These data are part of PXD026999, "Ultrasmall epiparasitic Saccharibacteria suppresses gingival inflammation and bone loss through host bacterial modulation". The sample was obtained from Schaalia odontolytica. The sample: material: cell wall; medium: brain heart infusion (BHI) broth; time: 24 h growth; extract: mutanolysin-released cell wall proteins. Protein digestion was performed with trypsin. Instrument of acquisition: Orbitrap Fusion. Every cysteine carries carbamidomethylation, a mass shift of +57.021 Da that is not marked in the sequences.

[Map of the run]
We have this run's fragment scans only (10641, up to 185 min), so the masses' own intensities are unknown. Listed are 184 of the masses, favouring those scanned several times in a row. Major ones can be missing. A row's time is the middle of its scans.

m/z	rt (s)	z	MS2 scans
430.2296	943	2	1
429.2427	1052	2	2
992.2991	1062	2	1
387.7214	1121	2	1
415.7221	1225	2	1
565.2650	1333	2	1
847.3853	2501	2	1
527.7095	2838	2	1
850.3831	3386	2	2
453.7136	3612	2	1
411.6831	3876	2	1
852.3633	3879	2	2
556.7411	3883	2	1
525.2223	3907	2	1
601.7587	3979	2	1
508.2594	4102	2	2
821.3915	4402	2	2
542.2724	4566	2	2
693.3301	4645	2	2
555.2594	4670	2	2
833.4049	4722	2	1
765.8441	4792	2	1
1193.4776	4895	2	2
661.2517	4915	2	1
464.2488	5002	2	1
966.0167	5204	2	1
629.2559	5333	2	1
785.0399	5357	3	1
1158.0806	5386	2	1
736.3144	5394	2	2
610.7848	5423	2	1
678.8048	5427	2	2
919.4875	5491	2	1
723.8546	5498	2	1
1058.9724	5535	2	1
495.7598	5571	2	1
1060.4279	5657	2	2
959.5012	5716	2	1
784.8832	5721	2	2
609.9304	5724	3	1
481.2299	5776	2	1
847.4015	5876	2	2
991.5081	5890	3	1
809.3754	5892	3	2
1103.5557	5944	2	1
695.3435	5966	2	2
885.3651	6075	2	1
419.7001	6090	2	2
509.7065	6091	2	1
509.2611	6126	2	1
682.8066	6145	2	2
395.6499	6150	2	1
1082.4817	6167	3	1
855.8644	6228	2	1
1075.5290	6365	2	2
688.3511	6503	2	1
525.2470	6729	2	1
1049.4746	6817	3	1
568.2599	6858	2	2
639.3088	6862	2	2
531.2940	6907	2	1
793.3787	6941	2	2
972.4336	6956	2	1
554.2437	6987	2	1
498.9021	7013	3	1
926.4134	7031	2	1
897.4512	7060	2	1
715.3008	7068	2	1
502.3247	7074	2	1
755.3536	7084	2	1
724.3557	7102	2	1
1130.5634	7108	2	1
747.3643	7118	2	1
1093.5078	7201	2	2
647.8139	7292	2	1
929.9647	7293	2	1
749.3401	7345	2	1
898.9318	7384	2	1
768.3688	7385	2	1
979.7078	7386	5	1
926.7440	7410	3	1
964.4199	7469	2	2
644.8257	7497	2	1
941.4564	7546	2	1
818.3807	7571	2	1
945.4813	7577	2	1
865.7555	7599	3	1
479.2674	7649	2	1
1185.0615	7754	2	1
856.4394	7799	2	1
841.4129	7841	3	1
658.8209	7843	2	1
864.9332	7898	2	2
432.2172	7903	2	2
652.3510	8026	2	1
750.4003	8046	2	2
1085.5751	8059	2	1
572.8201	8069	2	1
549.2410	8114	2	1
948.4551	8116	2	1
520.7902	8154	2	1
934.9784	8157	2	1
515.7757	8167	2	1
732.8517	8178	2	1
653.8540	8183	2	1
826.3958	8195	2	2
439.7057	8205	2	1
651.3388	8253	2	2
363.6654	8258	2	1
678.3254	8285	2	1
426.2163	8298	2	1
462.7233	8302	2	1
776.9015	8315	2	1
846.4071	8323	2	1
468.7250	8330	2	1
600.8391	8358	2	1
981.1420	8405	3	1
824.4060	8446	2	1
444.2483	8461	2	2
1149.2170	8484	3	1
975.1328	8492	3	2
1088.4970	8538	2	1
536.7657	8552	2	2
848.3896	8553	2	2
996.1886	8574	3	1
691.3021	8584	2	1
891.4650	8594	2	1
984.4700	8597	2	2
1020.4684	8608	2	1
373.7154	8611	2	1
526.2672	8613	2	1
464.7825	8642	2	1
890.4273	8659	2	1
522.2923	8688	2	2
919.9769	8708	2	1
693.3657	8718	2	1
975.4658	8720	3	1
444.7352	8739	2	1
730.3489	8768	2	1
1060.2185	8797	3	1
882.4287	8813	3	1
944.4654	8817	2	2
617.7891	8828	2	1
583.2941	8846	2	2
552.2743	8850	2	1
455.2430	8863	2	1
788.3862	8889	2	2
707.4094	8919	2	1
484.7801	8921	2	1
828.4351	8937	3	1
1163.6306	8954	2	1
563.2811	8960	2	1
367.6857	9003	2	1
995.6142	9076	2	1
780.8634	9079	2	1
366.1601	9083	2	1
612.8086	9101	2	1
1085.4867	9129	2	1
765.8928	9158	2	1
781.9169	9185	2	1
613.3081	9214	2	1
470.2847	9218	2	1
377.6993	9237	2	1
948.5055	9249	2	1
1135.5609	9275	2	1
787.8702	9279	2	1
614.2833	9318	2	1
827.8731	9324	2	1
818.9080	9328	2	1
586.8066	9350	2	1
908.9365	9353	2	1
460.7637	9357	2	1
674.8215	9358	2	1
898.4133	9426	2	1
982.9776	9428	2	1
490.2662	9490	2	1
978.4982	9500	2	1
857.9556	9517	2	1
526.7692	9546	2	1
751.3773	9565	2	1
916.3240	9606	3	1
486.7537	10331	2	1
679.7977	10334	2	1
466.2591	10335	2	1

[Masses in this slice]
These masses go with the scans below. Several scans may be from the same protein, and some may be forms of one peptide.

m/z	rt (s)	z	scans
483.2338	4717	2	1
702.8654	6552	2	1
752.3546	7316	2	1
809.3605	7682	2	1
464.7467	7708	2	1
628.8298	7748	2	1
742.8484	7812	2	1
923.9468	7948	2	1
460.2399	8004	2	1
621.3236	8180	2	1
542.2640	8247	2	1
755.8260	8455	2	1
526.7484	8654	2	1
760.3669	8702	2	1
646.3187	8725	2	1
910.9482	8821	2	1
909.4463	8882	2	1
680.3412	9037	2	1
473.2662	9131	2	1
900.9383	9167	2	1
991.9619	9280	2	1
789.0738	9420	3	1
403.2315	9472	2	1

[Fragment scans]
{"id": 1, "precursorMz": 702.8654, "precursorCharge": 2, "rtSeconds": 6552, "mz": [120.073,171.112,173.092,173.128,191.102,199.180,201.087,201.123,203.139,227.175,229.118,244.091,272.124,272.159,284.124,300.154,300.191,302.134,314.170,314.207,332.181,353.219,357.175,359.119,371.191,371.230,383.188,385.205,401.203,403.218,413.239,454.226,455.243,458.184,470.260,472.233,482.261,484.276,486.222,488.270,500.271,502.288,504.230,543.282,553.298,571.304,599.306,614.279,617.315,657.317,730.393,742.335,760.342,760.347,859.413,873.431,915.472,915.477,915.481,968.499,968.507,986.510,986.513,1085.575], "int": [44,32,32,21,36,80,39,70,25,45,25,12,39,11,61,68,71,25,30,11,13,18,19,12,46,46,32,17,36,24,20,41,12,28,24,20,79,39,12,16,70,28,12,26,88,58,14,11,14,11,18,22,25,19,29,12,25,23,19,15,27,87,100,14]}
Assignments: y2 (191.102), b2 (227.175), b3 (314.207), b5 (488.270), b7 (730.393), b9 (915.477), b10 (986.513), b11 (1085.575), y2-H2O (173.092), y3-H2O (302.134), y4-H2O (401.203), y7-H2O (657.317), b5-H2O (470.260), b10-H2O (968.507), a2 (199.180), int(LEG) (300.154), int(AVEA) (371.191)
Peptide matches:
1. LISSSLEGQAVEAT (98%)

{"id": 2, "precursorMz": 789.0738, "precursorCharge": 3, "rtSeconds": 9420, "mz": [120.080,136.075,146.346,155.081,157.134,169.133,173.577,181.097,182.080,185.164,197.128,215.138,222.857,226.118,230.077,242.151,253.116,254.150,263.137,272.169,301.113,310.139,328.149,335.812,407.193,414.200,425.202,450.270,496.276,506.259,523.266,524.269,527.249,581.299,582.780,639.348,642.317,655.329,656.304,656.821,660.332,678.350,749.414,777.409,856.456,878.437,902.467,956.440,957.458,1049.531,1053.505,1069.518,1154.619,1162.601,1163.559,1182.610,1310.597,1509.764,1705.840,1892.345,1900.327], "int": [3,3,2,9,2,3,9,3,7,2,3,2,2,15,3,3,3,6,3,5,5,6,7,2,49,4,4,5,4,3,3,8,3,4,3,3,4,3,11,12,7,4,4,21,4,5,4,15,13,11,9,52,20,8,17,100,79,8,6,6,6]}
Assignments: y1 (182.080), y2 (253.116), y3 (310.139), y4 (407.193), y5 (506.259), y7 (660.332), y9 (856.456), b7++ (414.200), b8 (956.440), b9 (1069.518), b10 (1182.610), b13 (1509.764), b4-NH3 (425.202), a2 (157.134), a10 (1154.619), int(PG) (155.081), int(PV-CO) (169.133), int(PV) (197.128), int(PGA) (226.118), int(VPG) (254.150), int(PTE) (328.149), int(PVPGV) (450.270), int(PTEPV) (524.269), immonium Y (136.075)
Peptide matches:
1. ALEQNRDEIIPTEPVPGVPGAY (99%)

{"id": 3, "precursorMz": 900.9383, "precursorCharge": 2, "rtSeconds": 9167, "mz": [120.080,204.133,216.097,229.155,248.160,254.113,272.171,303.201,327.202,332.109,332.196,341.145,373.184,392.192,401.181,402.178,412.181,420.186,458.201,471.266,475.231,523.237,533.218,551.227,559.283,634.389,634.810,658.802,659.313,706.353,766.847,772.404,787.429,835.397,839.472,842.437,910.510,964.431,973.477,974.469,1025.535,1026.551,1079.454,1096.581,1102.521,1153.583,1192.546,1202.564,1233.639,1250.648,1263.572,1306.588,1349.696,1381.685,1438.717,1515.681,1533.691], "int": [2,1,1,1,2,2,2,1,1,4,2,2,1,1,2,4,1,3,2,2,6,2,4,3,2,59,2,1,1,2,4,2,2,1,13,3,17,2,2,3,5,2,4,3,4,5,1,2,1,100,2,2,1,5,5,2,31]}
Assignments: y2 (272.171), y4 (471.266), y8 (839.472), y9 (910.510), y10 (1025.535), y11 (1096.581), y12 (1153.583), y13 (1250.648), y14 (1381.685), y15 (1438.717), b3 (216.097), b5 (420.186), b6 (551.227), b5-H2O (402.178), b6-H2O (533.218), a5 (392.192), int(PGAD) (341.145), int(PGADA) (412.181), immonium F (120.080)
Peptide matches:
1. SGAFGMPGADAPTGLAQPR (99%)

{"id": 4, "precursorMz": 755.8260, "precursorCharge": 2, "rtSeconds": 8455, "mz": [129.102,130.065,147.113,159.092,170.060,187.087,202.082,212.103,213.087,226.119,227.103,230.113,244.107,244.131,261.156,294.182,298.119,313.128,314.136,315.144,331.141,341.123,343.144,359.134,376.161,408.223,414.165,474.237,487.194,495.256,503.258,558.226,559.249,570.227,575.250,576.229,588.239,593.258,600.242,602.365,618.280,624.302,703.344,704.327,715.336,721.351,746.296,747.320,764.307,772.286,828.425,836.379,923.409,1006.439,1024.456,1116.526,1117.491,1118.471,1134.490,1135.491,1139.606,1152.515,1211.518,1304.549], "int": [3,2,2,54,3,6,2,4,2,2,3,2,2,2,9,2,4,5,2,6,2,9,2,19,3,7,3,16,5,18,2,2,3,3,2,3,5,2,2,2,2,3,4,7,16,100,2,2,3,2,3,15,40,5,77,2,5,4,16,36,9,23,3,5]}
Assignments: y1 (147.113), y2 (261.156), y3 (408.223), y4 (495.256), y5 (624.302), y6 (721.351), y7 (836.379), y8 (923.409), y9 (1024.456), y10 (1152.515), b3 (359.134), b4 (487.194), b5 (588.239), y1-H2O (129.102), y2-NH3 (244.131), y6-H2O (703.344), y6-NH3 (704.327), y9-H2O (1006.439), y10-NH3 (1135.491), b3-H2O (341.123), b5-H2O (570.227), b7-H2O (772.286), a3 (331.141), int(QT-H2O) (212.103), int(DP) (213.087), int(PE) (227.103), int(QT) (230.113), int(GW) (244.107), int(PES) (314.136), int(WQ) (315.144), immonium W (159.092)
Peptide matches:
1. DGWQTSDPESFNK (99%)

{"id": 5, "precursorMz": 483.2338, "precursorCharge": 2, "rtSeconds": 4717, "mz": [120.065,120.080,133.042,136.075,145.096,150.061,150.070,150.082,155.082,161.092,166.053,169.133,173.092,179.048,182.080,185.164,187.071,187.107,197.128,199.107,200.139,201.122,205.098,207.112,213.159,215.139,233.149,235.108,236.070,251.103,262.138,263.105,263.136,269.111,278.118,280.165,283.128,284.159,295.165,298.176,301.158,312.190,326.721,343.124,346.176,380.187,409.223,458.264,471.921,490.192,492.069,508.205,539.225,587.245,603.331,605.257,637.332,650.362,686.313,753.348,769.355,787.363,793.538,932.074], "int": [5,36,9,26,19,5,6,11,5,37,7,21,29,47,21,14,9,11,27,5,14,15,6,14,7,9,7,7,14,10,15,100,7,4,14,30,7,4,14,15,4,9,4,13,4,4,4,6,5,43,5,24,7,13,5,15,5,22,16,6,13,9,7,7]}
Assignments: y2 (161.092), y3 (262.138), y5 (458.264), b2 (235.108), b5 (508.205), b6 (605.257), b5-H2O (490.192), b6-H2O (587.245), b7-H2O (686.313), b8-H2O (787.363), a2 (207.112), int(TPV-H2O) (280.165), int(TPV) (298.176), immonium F (120.080)
Peptide matches:
1. FSDGTPVTAA (99%)

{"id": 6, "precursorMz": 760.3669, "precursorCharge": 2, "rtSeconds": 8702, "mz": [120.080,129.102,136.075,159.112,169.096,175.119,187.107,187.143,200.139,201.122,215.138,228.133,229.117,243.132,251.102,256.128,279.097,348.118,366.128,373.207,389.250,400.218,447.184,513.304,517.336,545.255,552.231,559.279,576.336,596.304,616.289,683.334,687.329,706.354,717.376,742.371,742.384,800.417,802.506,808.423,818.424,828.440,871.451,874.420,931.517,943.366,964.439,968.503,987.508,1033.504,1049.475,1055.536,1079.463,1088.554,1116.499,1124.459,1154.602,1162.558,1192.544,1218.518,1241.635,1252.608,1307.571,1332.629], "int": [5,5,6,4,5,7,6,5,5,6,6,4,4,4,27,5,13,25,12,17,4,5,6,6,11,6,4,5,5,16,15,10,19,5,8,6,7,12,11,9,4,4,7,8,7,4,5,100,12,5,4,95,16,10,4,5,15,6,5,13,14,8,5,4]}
Assignments: y3 (373.207), y5 (545.255), y6 (616.289), y7 (687.329), y8 (800.417), y9 (871.451), y10 (968.503), y11 (1055.536), y12 (1154.602), y13 (1241.635), b2 (279.097), b3 (366.128), b5 (552.231), y1-H2O (129.102), b3-H2O (348.118), b4-H2O (447.184), a2 (251.102), int(SV-CO) (159.112), int(PA) (169.096), int(SV) (187.107), int(SPA) (256.128), immonium Y (136.075)
Peptide matches:
1. DYSVSPALAAGDPEK (99%)

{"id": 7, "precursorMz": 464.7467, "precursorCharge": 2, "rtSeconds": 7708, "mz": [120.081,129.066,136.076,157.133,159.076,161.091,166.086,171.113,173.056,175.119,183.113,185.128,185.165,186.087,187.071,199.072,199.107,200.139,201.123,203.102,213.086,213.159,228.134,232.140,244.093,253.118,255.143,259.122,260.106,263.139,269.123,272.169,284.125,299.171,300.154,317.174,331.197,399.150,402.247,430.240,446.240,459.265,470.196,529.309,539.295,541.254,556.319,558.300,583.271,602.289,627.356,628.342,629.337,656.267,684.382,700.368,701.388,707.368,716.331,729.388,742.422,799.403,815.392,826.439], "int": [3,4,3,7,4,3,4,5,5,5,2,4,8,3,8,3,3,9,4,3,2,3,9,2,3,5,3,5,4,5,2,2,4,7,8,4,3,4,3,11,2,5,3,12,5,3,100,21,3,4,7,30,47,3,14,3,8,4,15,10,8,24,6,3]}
Assignments: y1 (175.119), y2 (272.169), y4 (430.240), y5 (558.300), y6 (629.337), y7 (742.422), b2 (187.071), b3 (300.154), y2-NH3 (255.143), a2 (159.076)
Peptide matches:
1. DALAQGTPR (99%)

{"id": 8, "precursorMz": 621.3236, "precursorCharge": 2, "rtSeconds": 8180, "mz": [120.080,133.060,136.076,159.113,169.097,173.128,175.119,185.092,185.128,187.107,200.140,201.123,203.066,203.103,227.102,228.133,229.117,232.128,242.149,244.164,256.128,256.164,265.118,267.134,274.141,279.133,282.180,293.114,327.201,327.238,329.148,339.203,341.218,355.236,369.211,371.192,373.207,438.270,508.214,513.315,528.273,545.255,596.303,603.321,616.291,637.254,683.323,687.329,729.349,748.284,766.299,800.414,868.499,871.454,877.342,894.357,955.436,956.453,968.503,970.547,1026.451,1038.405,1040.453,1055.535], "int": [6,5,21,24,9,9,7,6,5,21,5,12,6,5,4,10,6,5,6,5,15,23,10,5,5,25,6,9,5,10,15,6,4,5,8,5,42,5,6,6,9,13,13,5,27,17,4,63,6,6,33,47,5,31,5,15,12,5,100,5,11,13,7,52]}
Against scan 6, the neutral mass is about 278.09 Da lighter. The peaks in common include that scan's y3, y5, y6, y7, y8, y9, y10 and y11. Shifted by that mass: that scan's b5 to 274.141 (b3 here).
Assignments: y3 (373.207), y5 (545.255), y6 (616.291), y7 (687.329), y8 (800.414), y9 (871.454), y10 (968.503), y11 (1055.535), y11++ (528.273), b2 (187.107), b3 (274.141), b4 (371.192), b2-H2O (169.097), b3-H2O (256.128), a2 (159.113), int(SP) (185.092), int(AL) (185.128), int(PE) (227.102), int(ALA) (256.164), int(PAL) (282.180), int(ALAA) (327.201), int(SPAL) (369.211)
Peptide matches:
1. SVSPALAAGDPEK (99%)

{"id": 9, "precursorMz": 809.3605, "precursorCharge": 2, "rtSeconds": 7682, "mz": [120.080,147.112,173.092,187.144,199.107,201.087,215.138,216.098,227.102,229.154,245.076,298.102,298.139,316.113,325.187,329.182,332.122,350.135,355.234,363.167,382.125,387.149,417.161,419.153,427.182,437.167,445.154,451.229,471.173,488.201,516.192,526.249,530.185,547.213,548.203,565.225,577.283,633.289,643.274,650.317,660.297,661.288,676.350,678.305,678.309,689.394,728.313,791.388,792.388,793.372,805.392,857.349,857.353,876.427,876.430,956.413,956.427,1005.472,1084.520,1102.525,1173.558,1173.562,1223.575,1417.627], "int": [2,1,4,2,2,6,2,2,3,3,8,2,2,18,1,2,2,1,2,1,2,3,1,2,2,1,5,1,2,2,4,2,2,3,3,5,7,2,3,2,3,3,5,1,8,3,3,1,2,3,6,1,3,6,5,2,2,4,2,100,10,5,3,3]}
Assignments: y1 (147.112), y5 (577.283), y6 (676.350), y7 (805.392), y8 (876.430), y9 (1005.472), y10 (1102.525), y11 (1173.562), y13 (1417.627), b2 (201.087), b3 (316.113), b4 (445.154), b5 (516.192), y2-NH3 (229.154), y10-H2O (1084.520), b3-H2O (298.102), a2 (173.092), a4 (417.161), a5 (488.201), int(PE-CO) (199.107), int(PE) (227.102), int(ED) (245.076), int(EAP) (298.139), int(EAPE) (427.182), int(PEAEV) (526.249)
Peptide matches:
1. AEDEAPEAEVSDEVK (99%)

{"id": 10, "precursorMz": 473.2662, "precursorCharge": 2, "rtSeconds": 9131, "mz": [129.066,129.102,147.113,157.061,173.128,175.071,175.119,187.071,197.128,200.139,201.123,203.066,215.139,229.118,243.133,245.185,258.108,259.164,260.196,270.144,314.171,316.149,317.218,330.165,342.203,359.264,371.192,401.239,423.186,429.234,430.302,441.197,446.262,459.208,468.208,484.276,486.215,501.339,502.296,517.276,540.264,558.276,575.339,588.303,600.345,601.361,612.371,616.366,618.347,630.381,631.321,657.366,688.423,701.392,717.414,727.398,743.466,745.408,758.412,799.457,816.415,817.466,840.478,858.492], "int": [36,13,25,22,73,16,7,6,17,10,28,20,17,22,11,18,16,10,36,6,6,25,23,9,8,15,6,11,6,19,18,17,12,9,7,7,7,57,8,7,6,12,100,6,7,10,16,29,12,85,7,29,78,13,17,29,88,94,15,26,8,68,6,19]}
Assignments: y1 (147.113), y2 (260.196), y3 (317.218), y4 (430.302), y5 (501.339), y6 (630.381), y7 (743.466), y8 (858.492), b2 (203.066), b3 (316.149), y1-H2O (129.102), y6-H2O (612.371), y8-H2O (840.478), a2 (175.071), int(LEA) (314.171), int(EALG) (371.192)
Peptide matches:
1. SDLEALGLK (99%)

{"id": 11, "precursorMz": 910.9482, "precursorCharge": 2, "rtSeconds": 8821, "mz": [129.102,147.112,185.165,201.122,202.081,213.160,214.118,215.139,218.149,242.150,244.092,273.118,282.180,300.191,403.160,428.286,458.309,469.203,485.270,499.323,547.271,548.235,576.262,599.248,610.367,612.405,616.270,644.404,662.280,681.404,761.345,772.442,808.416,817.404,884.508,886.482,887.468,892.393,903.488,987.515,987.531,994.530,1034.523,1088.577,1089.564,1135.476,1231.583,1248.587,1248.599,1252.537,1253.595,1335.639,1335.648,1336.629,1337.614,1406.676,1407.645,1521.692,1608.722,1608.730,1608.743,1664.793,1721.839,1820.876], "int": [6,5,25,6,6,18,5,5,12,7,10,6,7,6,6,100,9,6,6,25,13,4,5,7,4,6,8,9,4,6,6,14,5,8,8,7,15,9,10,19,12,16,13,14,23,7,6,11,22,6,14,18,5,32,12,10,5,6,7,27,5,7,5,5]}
Assignments: y1 (147.112), y2 (218.149), y6 (576.262), y8 (817.404), y10 (987.515), y12 (1231.583), b2 (242.150), y1-H2O (129.102), y2-NH3 (201.122)
Peptide matches:
1. LQSIM(ox)DEAVQLDGDAAK as its M+1 isotope (85%)

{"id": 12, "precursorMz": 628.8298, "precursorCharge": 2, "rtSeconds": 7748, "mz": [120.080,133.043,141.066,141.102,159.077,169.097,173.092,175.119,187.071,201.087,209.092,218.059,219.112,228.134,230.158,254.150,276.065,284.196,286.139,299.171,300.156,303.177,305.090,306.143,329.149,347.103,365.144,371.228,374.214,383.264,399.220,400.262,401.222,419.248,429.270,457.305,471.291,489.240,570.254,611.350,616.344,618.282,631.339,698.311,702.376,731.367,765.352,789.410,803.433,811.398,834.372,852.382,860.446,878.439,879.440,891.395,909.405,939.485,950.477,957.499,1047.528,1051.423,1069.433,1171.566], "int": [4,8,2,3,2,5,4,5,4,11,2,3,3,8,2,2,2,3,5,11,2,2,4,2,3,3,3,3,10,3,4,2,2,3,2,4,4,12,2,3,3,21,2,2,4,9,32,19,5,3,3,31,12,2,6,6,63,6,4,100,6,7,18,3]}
Assignments: y5 (631.339), y6 (702.376), y7 (789.410), y8 (860.446), y9 (957.499), b2 (201.087), b3 (300.156), y3-NH3 (371.228), y9-H2O (939.485), a2 (173.092), int(PASAQD) (570.254)
Peptide matches:
1. EAVPASAQDQLK (99%)

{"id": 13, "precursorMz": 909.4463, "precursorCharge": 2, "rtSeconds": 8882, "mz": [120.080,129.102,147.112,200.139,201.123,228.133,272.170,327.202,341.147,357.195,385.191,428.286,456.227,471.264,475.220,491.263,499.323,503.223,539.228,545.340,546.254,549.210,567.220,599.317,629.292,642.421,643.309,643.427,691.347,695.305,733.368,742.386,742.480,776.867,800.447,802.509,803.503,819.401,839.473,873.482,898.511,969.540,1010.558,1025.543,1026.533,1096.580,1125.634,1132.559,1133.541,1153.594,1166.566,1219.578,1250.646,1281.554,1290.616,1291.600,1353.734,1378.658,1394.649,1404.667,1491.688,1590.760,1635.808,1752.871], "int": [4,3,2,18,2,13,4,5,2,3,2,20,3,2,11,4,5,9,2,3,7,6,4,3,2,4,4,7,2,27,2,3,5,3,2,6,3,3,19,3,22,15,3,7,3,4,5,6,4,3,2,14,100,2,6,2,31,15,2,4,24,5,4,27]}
Assignments: y2 (272.170), y4 (471.264), y8 (839.473), y10 (1025.543), y11 (1096.580), y12 (1153.594), y13 (1250.646), b6 (567.220), b6-CH4SO (503.223), b6-H2O (549.210), a6 (539.228), int(PGAD) (341.147), immonium F (120.080)
Peptide matches:
1. SGAFGM(ox)PGADAPTGLAQPR as its M+1 isotope (85%)

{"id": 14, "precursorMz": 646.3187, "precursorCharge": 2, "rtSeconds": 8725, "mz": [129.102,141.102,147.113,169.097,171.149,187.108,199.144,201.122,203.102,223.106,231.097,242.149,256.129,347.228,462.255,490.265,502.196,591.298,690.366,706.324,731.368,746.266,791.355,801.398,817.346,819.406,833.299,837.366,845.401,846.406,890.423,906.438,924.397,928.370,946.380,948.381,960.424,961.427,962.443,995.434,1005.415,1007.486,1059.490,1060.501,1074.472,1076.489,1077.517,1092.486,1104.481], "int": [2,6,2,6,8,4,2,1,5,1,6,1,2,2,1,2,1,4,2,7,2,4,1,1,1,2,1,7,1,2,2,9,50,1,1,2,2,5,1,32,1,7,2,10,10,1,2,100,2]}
Assignments: y1 (147.113), y3 (347.228), y4 (462.255), y5 (591.298), y6 (706.324), y7 (837.366), y8 (924.397), y9 (995.434), y10 (1092.486), b2 (199.144), y1-H2O (129.102), y10-H2O (1074.472), a2 (171.149), int(PA-CO) (141.102), int(PA) (169.097), int(SL) (201.122), int(PAS) (256.129), int(PASMD) (502.196)
Peptide matches:
1. VVPASMDEDSLK as its M+1 isotope (99%)

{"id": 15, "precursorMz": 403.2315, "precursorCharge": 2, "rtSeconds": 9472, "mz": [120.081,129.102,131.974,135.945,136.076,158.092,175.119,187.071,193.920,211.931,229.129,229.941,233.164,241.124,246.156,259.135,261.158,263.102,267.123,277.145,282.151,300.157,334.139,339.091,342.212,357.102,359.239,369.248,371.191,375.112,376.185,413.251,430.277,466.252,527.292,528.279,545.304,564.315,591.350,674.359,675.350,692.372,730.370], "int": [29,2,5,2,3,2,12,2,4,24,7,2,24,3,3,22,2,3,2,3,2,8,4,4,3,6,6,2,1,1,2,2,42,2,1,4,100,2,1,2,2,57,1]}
Assignments: y1 (175.119), y2 (246.156), y3 (359.239), y4 (430.277), y5 (545.304), y6 (692.372), b2 (261.158), b3 (376.185), y1-NH3 (158.092), y2-NH3 (229.129), y3-NH3 (342.212), y4-NH3 (413.251), y5-H2O (527.292), y5-NH3 (528.279), y6-H2O (674.359), y6-NH3 (675.350), a2 (233.164), int(DA) (187.071), int(FD) (263.102), int(DAL) (300.157), int(FDA) (334.139), int(DALA) (371.191), immonium F (120.081)
Peptide matches:
1. LFDALAR (99%)

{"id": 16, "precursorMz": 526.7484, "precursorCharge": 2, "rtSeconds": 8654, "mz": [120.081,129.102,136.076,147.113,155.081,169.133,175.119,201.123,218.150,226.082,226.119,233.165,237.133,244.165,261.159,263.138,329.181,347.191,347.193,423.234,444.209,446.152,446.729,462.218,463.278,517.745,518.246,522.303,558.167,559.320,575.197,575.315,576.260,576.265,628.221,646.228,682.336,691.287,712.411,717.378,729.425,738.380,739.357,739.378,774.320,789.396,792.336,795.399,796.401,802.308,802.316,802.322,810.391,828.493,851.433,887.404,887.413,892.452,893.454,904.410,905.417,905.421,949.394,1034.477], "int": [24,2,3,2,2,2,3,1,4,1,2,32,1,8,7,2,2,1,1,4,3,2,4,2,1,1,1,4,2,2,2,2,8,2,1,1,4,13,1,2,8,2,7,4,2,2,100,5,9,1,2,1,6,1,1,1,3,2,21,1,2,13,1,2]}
Assignments: y1 (147.113), y2 (218.150), y3 (347.193), y4 (462.218), y5 (576.260), y6 (691.287), y7 (792.336), y8 (905.421), b2 (261.159), y1-H2O (129.102), y2-NH3 (201.123), y3-H2O (329.181), y4-H2O (444.209), y7-H2O (774.320), y8-H2O (887.413), a2 (233.165), parent-H2O++ (517.745), int(TDND) (446.152), immonium F (120.081), parent-H2O++ isotope (518.246)
Peptide matches:
1. FLTDNDEAK (99%)

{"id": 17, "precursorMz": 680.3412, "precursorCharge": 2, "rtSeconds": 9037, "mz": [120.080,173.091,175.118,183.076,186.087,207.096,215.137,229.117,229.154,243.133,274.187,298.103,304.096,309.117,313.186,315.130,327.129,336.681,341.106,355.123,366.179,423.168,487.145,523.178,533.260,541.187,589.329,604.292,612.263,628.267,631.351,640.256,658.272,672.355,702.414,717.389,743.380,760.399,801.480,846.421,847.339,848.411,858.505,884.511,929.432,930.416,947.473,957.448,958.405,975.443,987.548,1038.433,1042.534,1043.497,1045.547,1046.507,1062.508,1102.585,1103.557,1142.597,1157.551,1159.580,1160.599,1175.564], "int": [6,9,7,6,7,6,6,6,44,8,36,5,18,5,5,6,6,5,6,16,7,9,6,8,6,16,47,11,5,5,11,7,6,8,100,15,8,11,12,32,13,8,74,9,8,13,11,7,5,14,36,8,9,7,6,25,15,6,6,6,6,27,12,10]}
Assignments: y1 (175.118), y2 (274.187), y5 (589.329), y6 (702.414), y7 (801.480), y8 (858.505), y9 (987.548), y10 (1102.585), y11 (1159.580), b7 (658.272), b2-H2O (183.076), b4-H2O (355.123), b6-H2O (541.187), b7-H2O (640.256), a2 (173.091), int(ID) (229.117)
Peptide matches:
1. EAGDEGVISIDVR (99%)

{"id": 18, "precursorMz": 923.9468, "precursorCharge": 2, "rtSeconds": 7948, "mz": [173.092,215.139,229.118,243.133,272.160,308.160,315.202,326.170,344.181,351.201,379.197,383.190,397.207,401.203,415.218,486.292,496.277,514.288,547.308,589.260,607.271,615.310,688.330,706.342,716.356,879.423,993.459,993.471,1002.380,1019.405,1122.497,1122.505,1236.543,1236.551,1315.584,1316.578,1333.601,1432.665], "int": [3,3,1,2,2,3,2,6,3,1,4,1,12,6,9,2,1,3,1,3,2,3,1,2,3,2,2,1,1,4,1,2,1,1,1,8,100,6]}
Assignments: y3 (315.202), y6 (615.310), y7 (716.356), y8 (879.423), y9 (993.459), y10 (1122.505), y11 (1236.551), y12 (1333.601), y13 (1432.665), b2 (243.133), b3 (344.181), b4 (415.218), b5 (514.288), y12-H2O (1315.584), y12-NH3 (1316.578), b3-H2O (326.170), b4-H2O (397.207), b5-H2O (496.277), a2 (215.139), a5 (486.292), int(TA) (173.092), int(TAV) (272.160)
Peptide matches:
1. EITAVPNENYTGNEPAK (99%)

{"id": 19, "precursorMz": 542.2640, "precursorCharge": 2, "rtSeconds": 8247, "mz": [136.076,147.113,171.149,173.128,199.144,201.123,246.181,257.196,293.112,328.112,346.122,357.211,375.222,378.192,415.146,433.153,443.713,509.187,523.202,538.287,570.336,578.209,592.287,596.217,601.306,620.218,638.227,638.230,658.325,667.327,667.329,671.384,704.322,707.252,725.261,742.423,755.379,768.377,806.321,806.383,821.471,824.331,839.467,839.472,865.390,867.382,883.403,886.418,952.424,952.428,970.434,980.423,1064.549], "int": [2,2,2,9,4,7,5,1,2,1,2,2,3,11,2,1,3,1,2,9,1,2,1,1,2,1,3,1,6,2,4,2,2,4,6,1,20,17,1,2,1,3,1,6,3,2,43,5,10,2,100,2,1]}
Assignments: y1 (147.113), y2 (246.181), y3 (375.222), y4 (538.287), y5 (667.329), y6 (768.377), y7 (883.403), y8 (970.434), b2 (201.123), y3-H2O (357.211), y7-H2O (865.390), y8-H2O (952.424), a2 (173.128), int(EY) (293.112), int(DTE-H2O) (328.112), int(DTE) (346.122), int(SDTE) (433.153), int(DTEY) (509.187), int(TEYE) (523.202), immonium Y (136.076)
Peptide matches:
1. ISDTEYEVK (99%)

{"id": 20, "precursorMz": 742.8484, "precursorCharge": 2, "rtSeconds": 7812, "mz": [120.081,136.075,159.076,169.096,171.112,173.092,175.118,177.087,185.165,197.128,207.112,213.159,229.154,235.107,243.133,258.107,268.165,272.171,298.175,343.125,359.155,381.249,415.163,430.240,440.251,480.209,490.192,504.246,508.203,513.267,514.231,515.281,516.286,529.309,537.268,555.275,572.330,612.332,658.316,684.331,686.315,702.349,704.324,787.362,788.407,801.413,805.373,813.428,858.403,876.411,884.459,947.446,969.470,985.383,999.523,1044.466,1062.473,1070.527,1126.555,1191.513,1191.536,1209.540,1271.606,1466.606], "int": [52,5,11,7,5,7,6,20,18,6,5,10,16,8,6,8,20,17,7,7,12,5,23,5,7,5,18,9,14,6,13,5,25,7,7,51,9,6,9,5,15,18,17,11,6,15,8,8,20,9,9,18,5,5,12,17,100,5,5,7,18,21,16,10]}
Assignments: y2 (177.087), b2 (235.107), b5 (508.203), b7 (704.324), b8 (805.373), b9 (876.411), b10 (947.446), b11 (1062.473), b12 (1209.540), y2-H2O (159.076), b5-H2O (490.192), b7-H2O (686.315), b8-H2O (787.362), b9-H2O (858.403), b11-H2O (1044.466), b12-H2O (1191.536), a2 (207.112), a5 (480.209), int(VA) (171.112), int(TA) (173.092), int(PV) (197.128), int(AAD) (258.107), int(TPV) (298.175), int(TAAD) (359.155), int(PVTAA) (440.251), int(PVTAAD) (555.275), immonium F (120.081)
Peptide matches:
1. FSDGTPVTAADFVAS (99%)

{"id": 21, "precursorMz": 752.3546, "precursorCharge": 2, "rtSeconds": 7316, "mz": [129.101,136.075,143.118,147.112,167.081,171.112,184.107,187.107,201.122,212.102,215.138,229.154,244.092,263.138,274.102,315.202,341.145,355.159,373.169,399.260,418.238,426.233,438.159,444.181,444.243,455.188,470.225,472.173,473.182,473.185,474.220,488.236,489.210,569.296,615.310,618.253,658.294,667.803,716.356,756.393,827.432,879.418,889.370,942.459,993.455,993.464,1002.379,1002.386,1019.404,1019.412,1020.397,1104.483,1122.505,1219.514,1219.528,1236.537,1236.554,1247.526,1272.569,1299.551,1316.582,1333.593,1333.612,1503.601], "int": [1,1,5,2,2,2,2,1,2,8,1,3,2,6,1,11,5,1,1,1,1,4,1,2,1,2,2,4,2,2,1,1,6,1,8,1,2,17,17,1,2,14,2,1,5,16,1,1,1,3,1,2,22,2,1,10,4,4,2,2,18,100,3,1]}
Relative to scan 18, this peptide measures about 343.18 Da lighter. The peaks in common include that scan's y3, y6, y7, y8, y9, y10, y11 and y12.
Assignments: y1 (147.112), y3 (315.202), y4 (444.243), y6 (615.310), y7 (716.356), y8 (879.418), y9 (993.464), y10 (1122.505), y11 (1236.554), y12 (1333.593), b2 (171.112), y1-H2O (129.101), y2-NH3 (201.122), y4-H2O (426.233), y9-H2O++ (488.236), y10-H2O (1104.483), y11-NH3 (1219.528), y12-NH3 (1316.582), y12-H2O++ (658.294), a2 (143.118), int(PN-CO) (184.107), int(PN) (212.102), int(NE) (244.092), int(PNE) (341.145), int(PNEN) (455.188), int(PNENY) (618.253), immonium Y (136.075)
Peptide matches:
1. AVPNENYTGNEPAK (99%)

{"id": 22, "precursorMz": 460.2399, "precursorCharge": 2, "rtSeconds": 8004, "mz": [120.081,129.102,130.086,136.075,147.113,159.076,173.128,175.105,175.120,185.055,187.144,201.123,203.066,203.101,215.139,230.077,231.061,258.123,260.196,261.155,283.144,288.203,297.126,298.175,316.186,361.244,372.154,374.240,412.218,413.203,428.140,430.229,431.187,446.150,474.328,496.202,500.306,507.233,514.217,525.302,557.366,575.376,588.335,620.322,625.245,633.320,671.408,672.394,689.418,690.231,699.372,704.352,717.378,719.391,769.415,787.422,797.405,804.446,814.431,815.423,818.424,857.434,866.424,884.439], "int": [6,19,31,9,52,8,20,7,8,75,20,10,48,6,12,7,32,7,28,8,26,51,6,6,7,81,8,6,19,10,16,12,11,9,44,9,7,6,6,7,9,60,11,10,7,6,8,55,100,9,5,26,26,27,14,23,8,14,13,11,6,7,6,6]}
Assignments: y1 (147.113), y2 (260.196), y3 (361.244), y4 (474.328), y5 (575.376), y6 (689.418), y7 (804.446), b2 (231.061), b4 (446.150), y1-H2O (129.102), y1-NH3 (130.086), y5-H2O (557.366), y6-H2O (671.408), y6-NH3 (672.394), y7-NH3 (787.422), b4-H2O (428.140), a2 (203.066), int(TI-CO) (187.144), int(TI) (215.139), int(DN) (230.077), int(TIT-H2O) (298.175), int(TIT) (316.186), int(NTIT) (430.229)
Peptide matches:
1. DDNTITIK (99%)

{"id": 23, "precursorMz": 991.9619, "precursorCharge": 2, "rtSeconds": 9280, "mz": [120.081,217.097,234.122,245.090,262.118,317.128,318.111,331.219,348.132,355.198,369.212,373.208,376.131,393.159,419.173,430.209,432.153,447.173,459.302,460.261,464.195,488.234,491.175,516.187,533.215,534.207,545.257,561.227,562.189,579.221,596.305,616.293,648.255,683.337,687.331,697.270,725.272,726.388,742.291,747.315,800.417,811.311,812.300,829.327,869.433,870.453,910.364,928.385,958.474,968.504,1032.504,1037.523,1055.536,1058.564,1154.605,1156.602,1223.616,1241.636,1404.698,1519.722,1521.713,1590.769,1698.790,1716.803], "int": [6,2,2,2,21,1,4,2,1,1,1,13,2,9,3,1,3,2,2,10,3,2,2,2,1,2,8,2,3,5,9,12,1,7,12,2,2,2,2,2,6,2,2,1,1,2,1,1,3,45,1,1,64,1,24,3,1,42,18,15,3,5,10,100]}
Relative to scan 6, the neutral mass is about 463.19 Da heavier. Shared peaks include scan 6's y5, y6, y7, y8, y10, y11, y12 and y13. Moved by the same mass: scan 6's b2 to 742.291 (b6 here).
Assignments: y3 (373.208), y4 (488.234), y5 (545.257), y6 (616.293), y7 (687.331), y8 (800.417), y10 (968.504), y11 (1055.536), y12 (1154.605), y13 (1241.636), y14 (1404.698), y15 (1519.722), y16 (1590.769), b2 (262.118), b3 (393.159), b4 (464.195), b5 (579.221), b6 (742.291), b8 (928.385), y3-H2O (355.198), y11-H2O (1037.523), y13-H2O (1223.616), b2-NH3 (245.090), b3-NH3 (376.131), b4-NH3 (447.173), b7-H2O (811.311), a2 (234.122), int(NMA) (317.128), int(MAD) (318.111), int(SPAL) (369.212), int(NMAD) (432.153), immonium F (120.081)
Peptide matches:
1. FNMADYSVSPALAAGDPEK (99%)

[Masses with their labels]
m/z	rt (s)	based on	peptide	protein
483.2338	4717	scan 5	FSDGTPVTAA	ABC transporter substrate-binding protein (A0A0V8S091)
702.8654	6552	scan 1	LISSSLEGQAVEAT	ABC transporter substrate-binding protein (A0A0V8S091)
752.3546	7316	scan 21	AVPNENYTGNEPAK	ABC transporter substrate-binding protein (A0A0V8S091)
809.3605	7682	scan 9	AEDEAPEAEVSDEVK	mscL
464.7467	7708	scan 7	DALAQGTPR	mscL
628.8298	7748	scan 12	EAVPASAQDQLK	ABC transporter substrate-binding protein (A0A0V8S091)
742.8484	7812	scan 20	FSDGTPVTAADFVAS	ABC transporter substrate-binding protein (A0A0V8S091)
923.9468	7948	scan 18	EITAVPNENYTGNEPAK	ABC transporter substrate-binding protein (A0A0V8S091)
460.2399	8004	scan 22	DDNTITIK	ABC transporter substrate-binding protein (A0A0V8S091)
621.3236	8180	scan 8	SVSPALAAGDPEK	ABC transporter substrate-binding protein (A0A0V8S091)
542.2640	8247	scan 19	ISDTEYEVK	ABC transporter substrate-binding protein (A0A0V8S091)
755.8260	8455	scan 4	DGWQTSDPESFNK	ABC transporter substrate-binding protein (A0A0V8S091)
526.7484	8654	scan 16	FLTDNDEAK	DUF5926 domain-containing protein (A0A0V8RYX6)
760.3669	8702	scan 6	DYSVSPALAAGDPEK	ABC transporter substrate-binding protein (A0A0V8S091)
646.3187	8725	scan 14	VVPASMDEDSLK as its M+1 isotope	ABC transporter substrate-binding protein (A0A0V8S091)
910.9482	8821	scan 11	LQSIM(ox)DEAVQLDGDAAK as its M+1 isotope	ABC transporter substrate-binding protein (A0A0V8S091)
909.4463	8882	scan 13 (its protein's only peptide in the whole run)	SGAFGM(ox)PGADAPTGLAQPR as its M+1 isotope	NADH-quinone oxidoreductase subunit J (A0A2I1I267) (rests on one peptide)
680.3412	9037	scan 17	EAGDEGVISIDVR	DUF5926 domain-containing protein (A0A0V8RYX6)
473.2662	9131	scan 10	SDLEALGLK	ABC transporter substrate-binding protein (A0A0V8S091)
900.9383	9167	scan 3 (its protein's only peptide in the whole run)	SGAFGMPGADAPTGLAQPR	NADH-quinone oxidoreductase subunit J (A0A2I1I267) (rests on one peptide)
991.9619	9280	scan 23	FNMADYSVSPALAAGDPEK	ABC transporter substrate-binding protein (A0A0V8S091)
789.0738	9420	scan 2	ALEQNRDEIIPTEPVPGVPGAY	DUF5926 domain-containing protein (A0A0V8RYX6)
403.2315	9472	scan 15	LFDALAR	DUF5926 domain-containing protein (A0A0V8RYX6)

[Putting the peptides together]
- Scans 1, 4, 5, 6, 8, 10, 11, 12, 14, 18, 19, 20, 21, 22 and 23: 15 peptides of ABC transporter substrate-binding protein (APY09_04640, A0A0V8S091). These scans cover residues 83-110, 117-131, 156-163, 180-191, 209-225, 253-264, 308-321, 378-386 and 443-472 of its 524 residues.
- Scans 2, 15, 16 and 17: 4 peptides of DUF5926 domain-containing protein (APY09_02305, A0A0V8RYX6). These scans cover residues 113-125, 166-187 and 198-213 of its 293 residues.
- Scans 7 and 9: 2 peptides of Large-conductance mechanosensitive channel (mscL, A0A0V8RY79). These scans cover residues 102-116 and 123-131 of its 132 residues.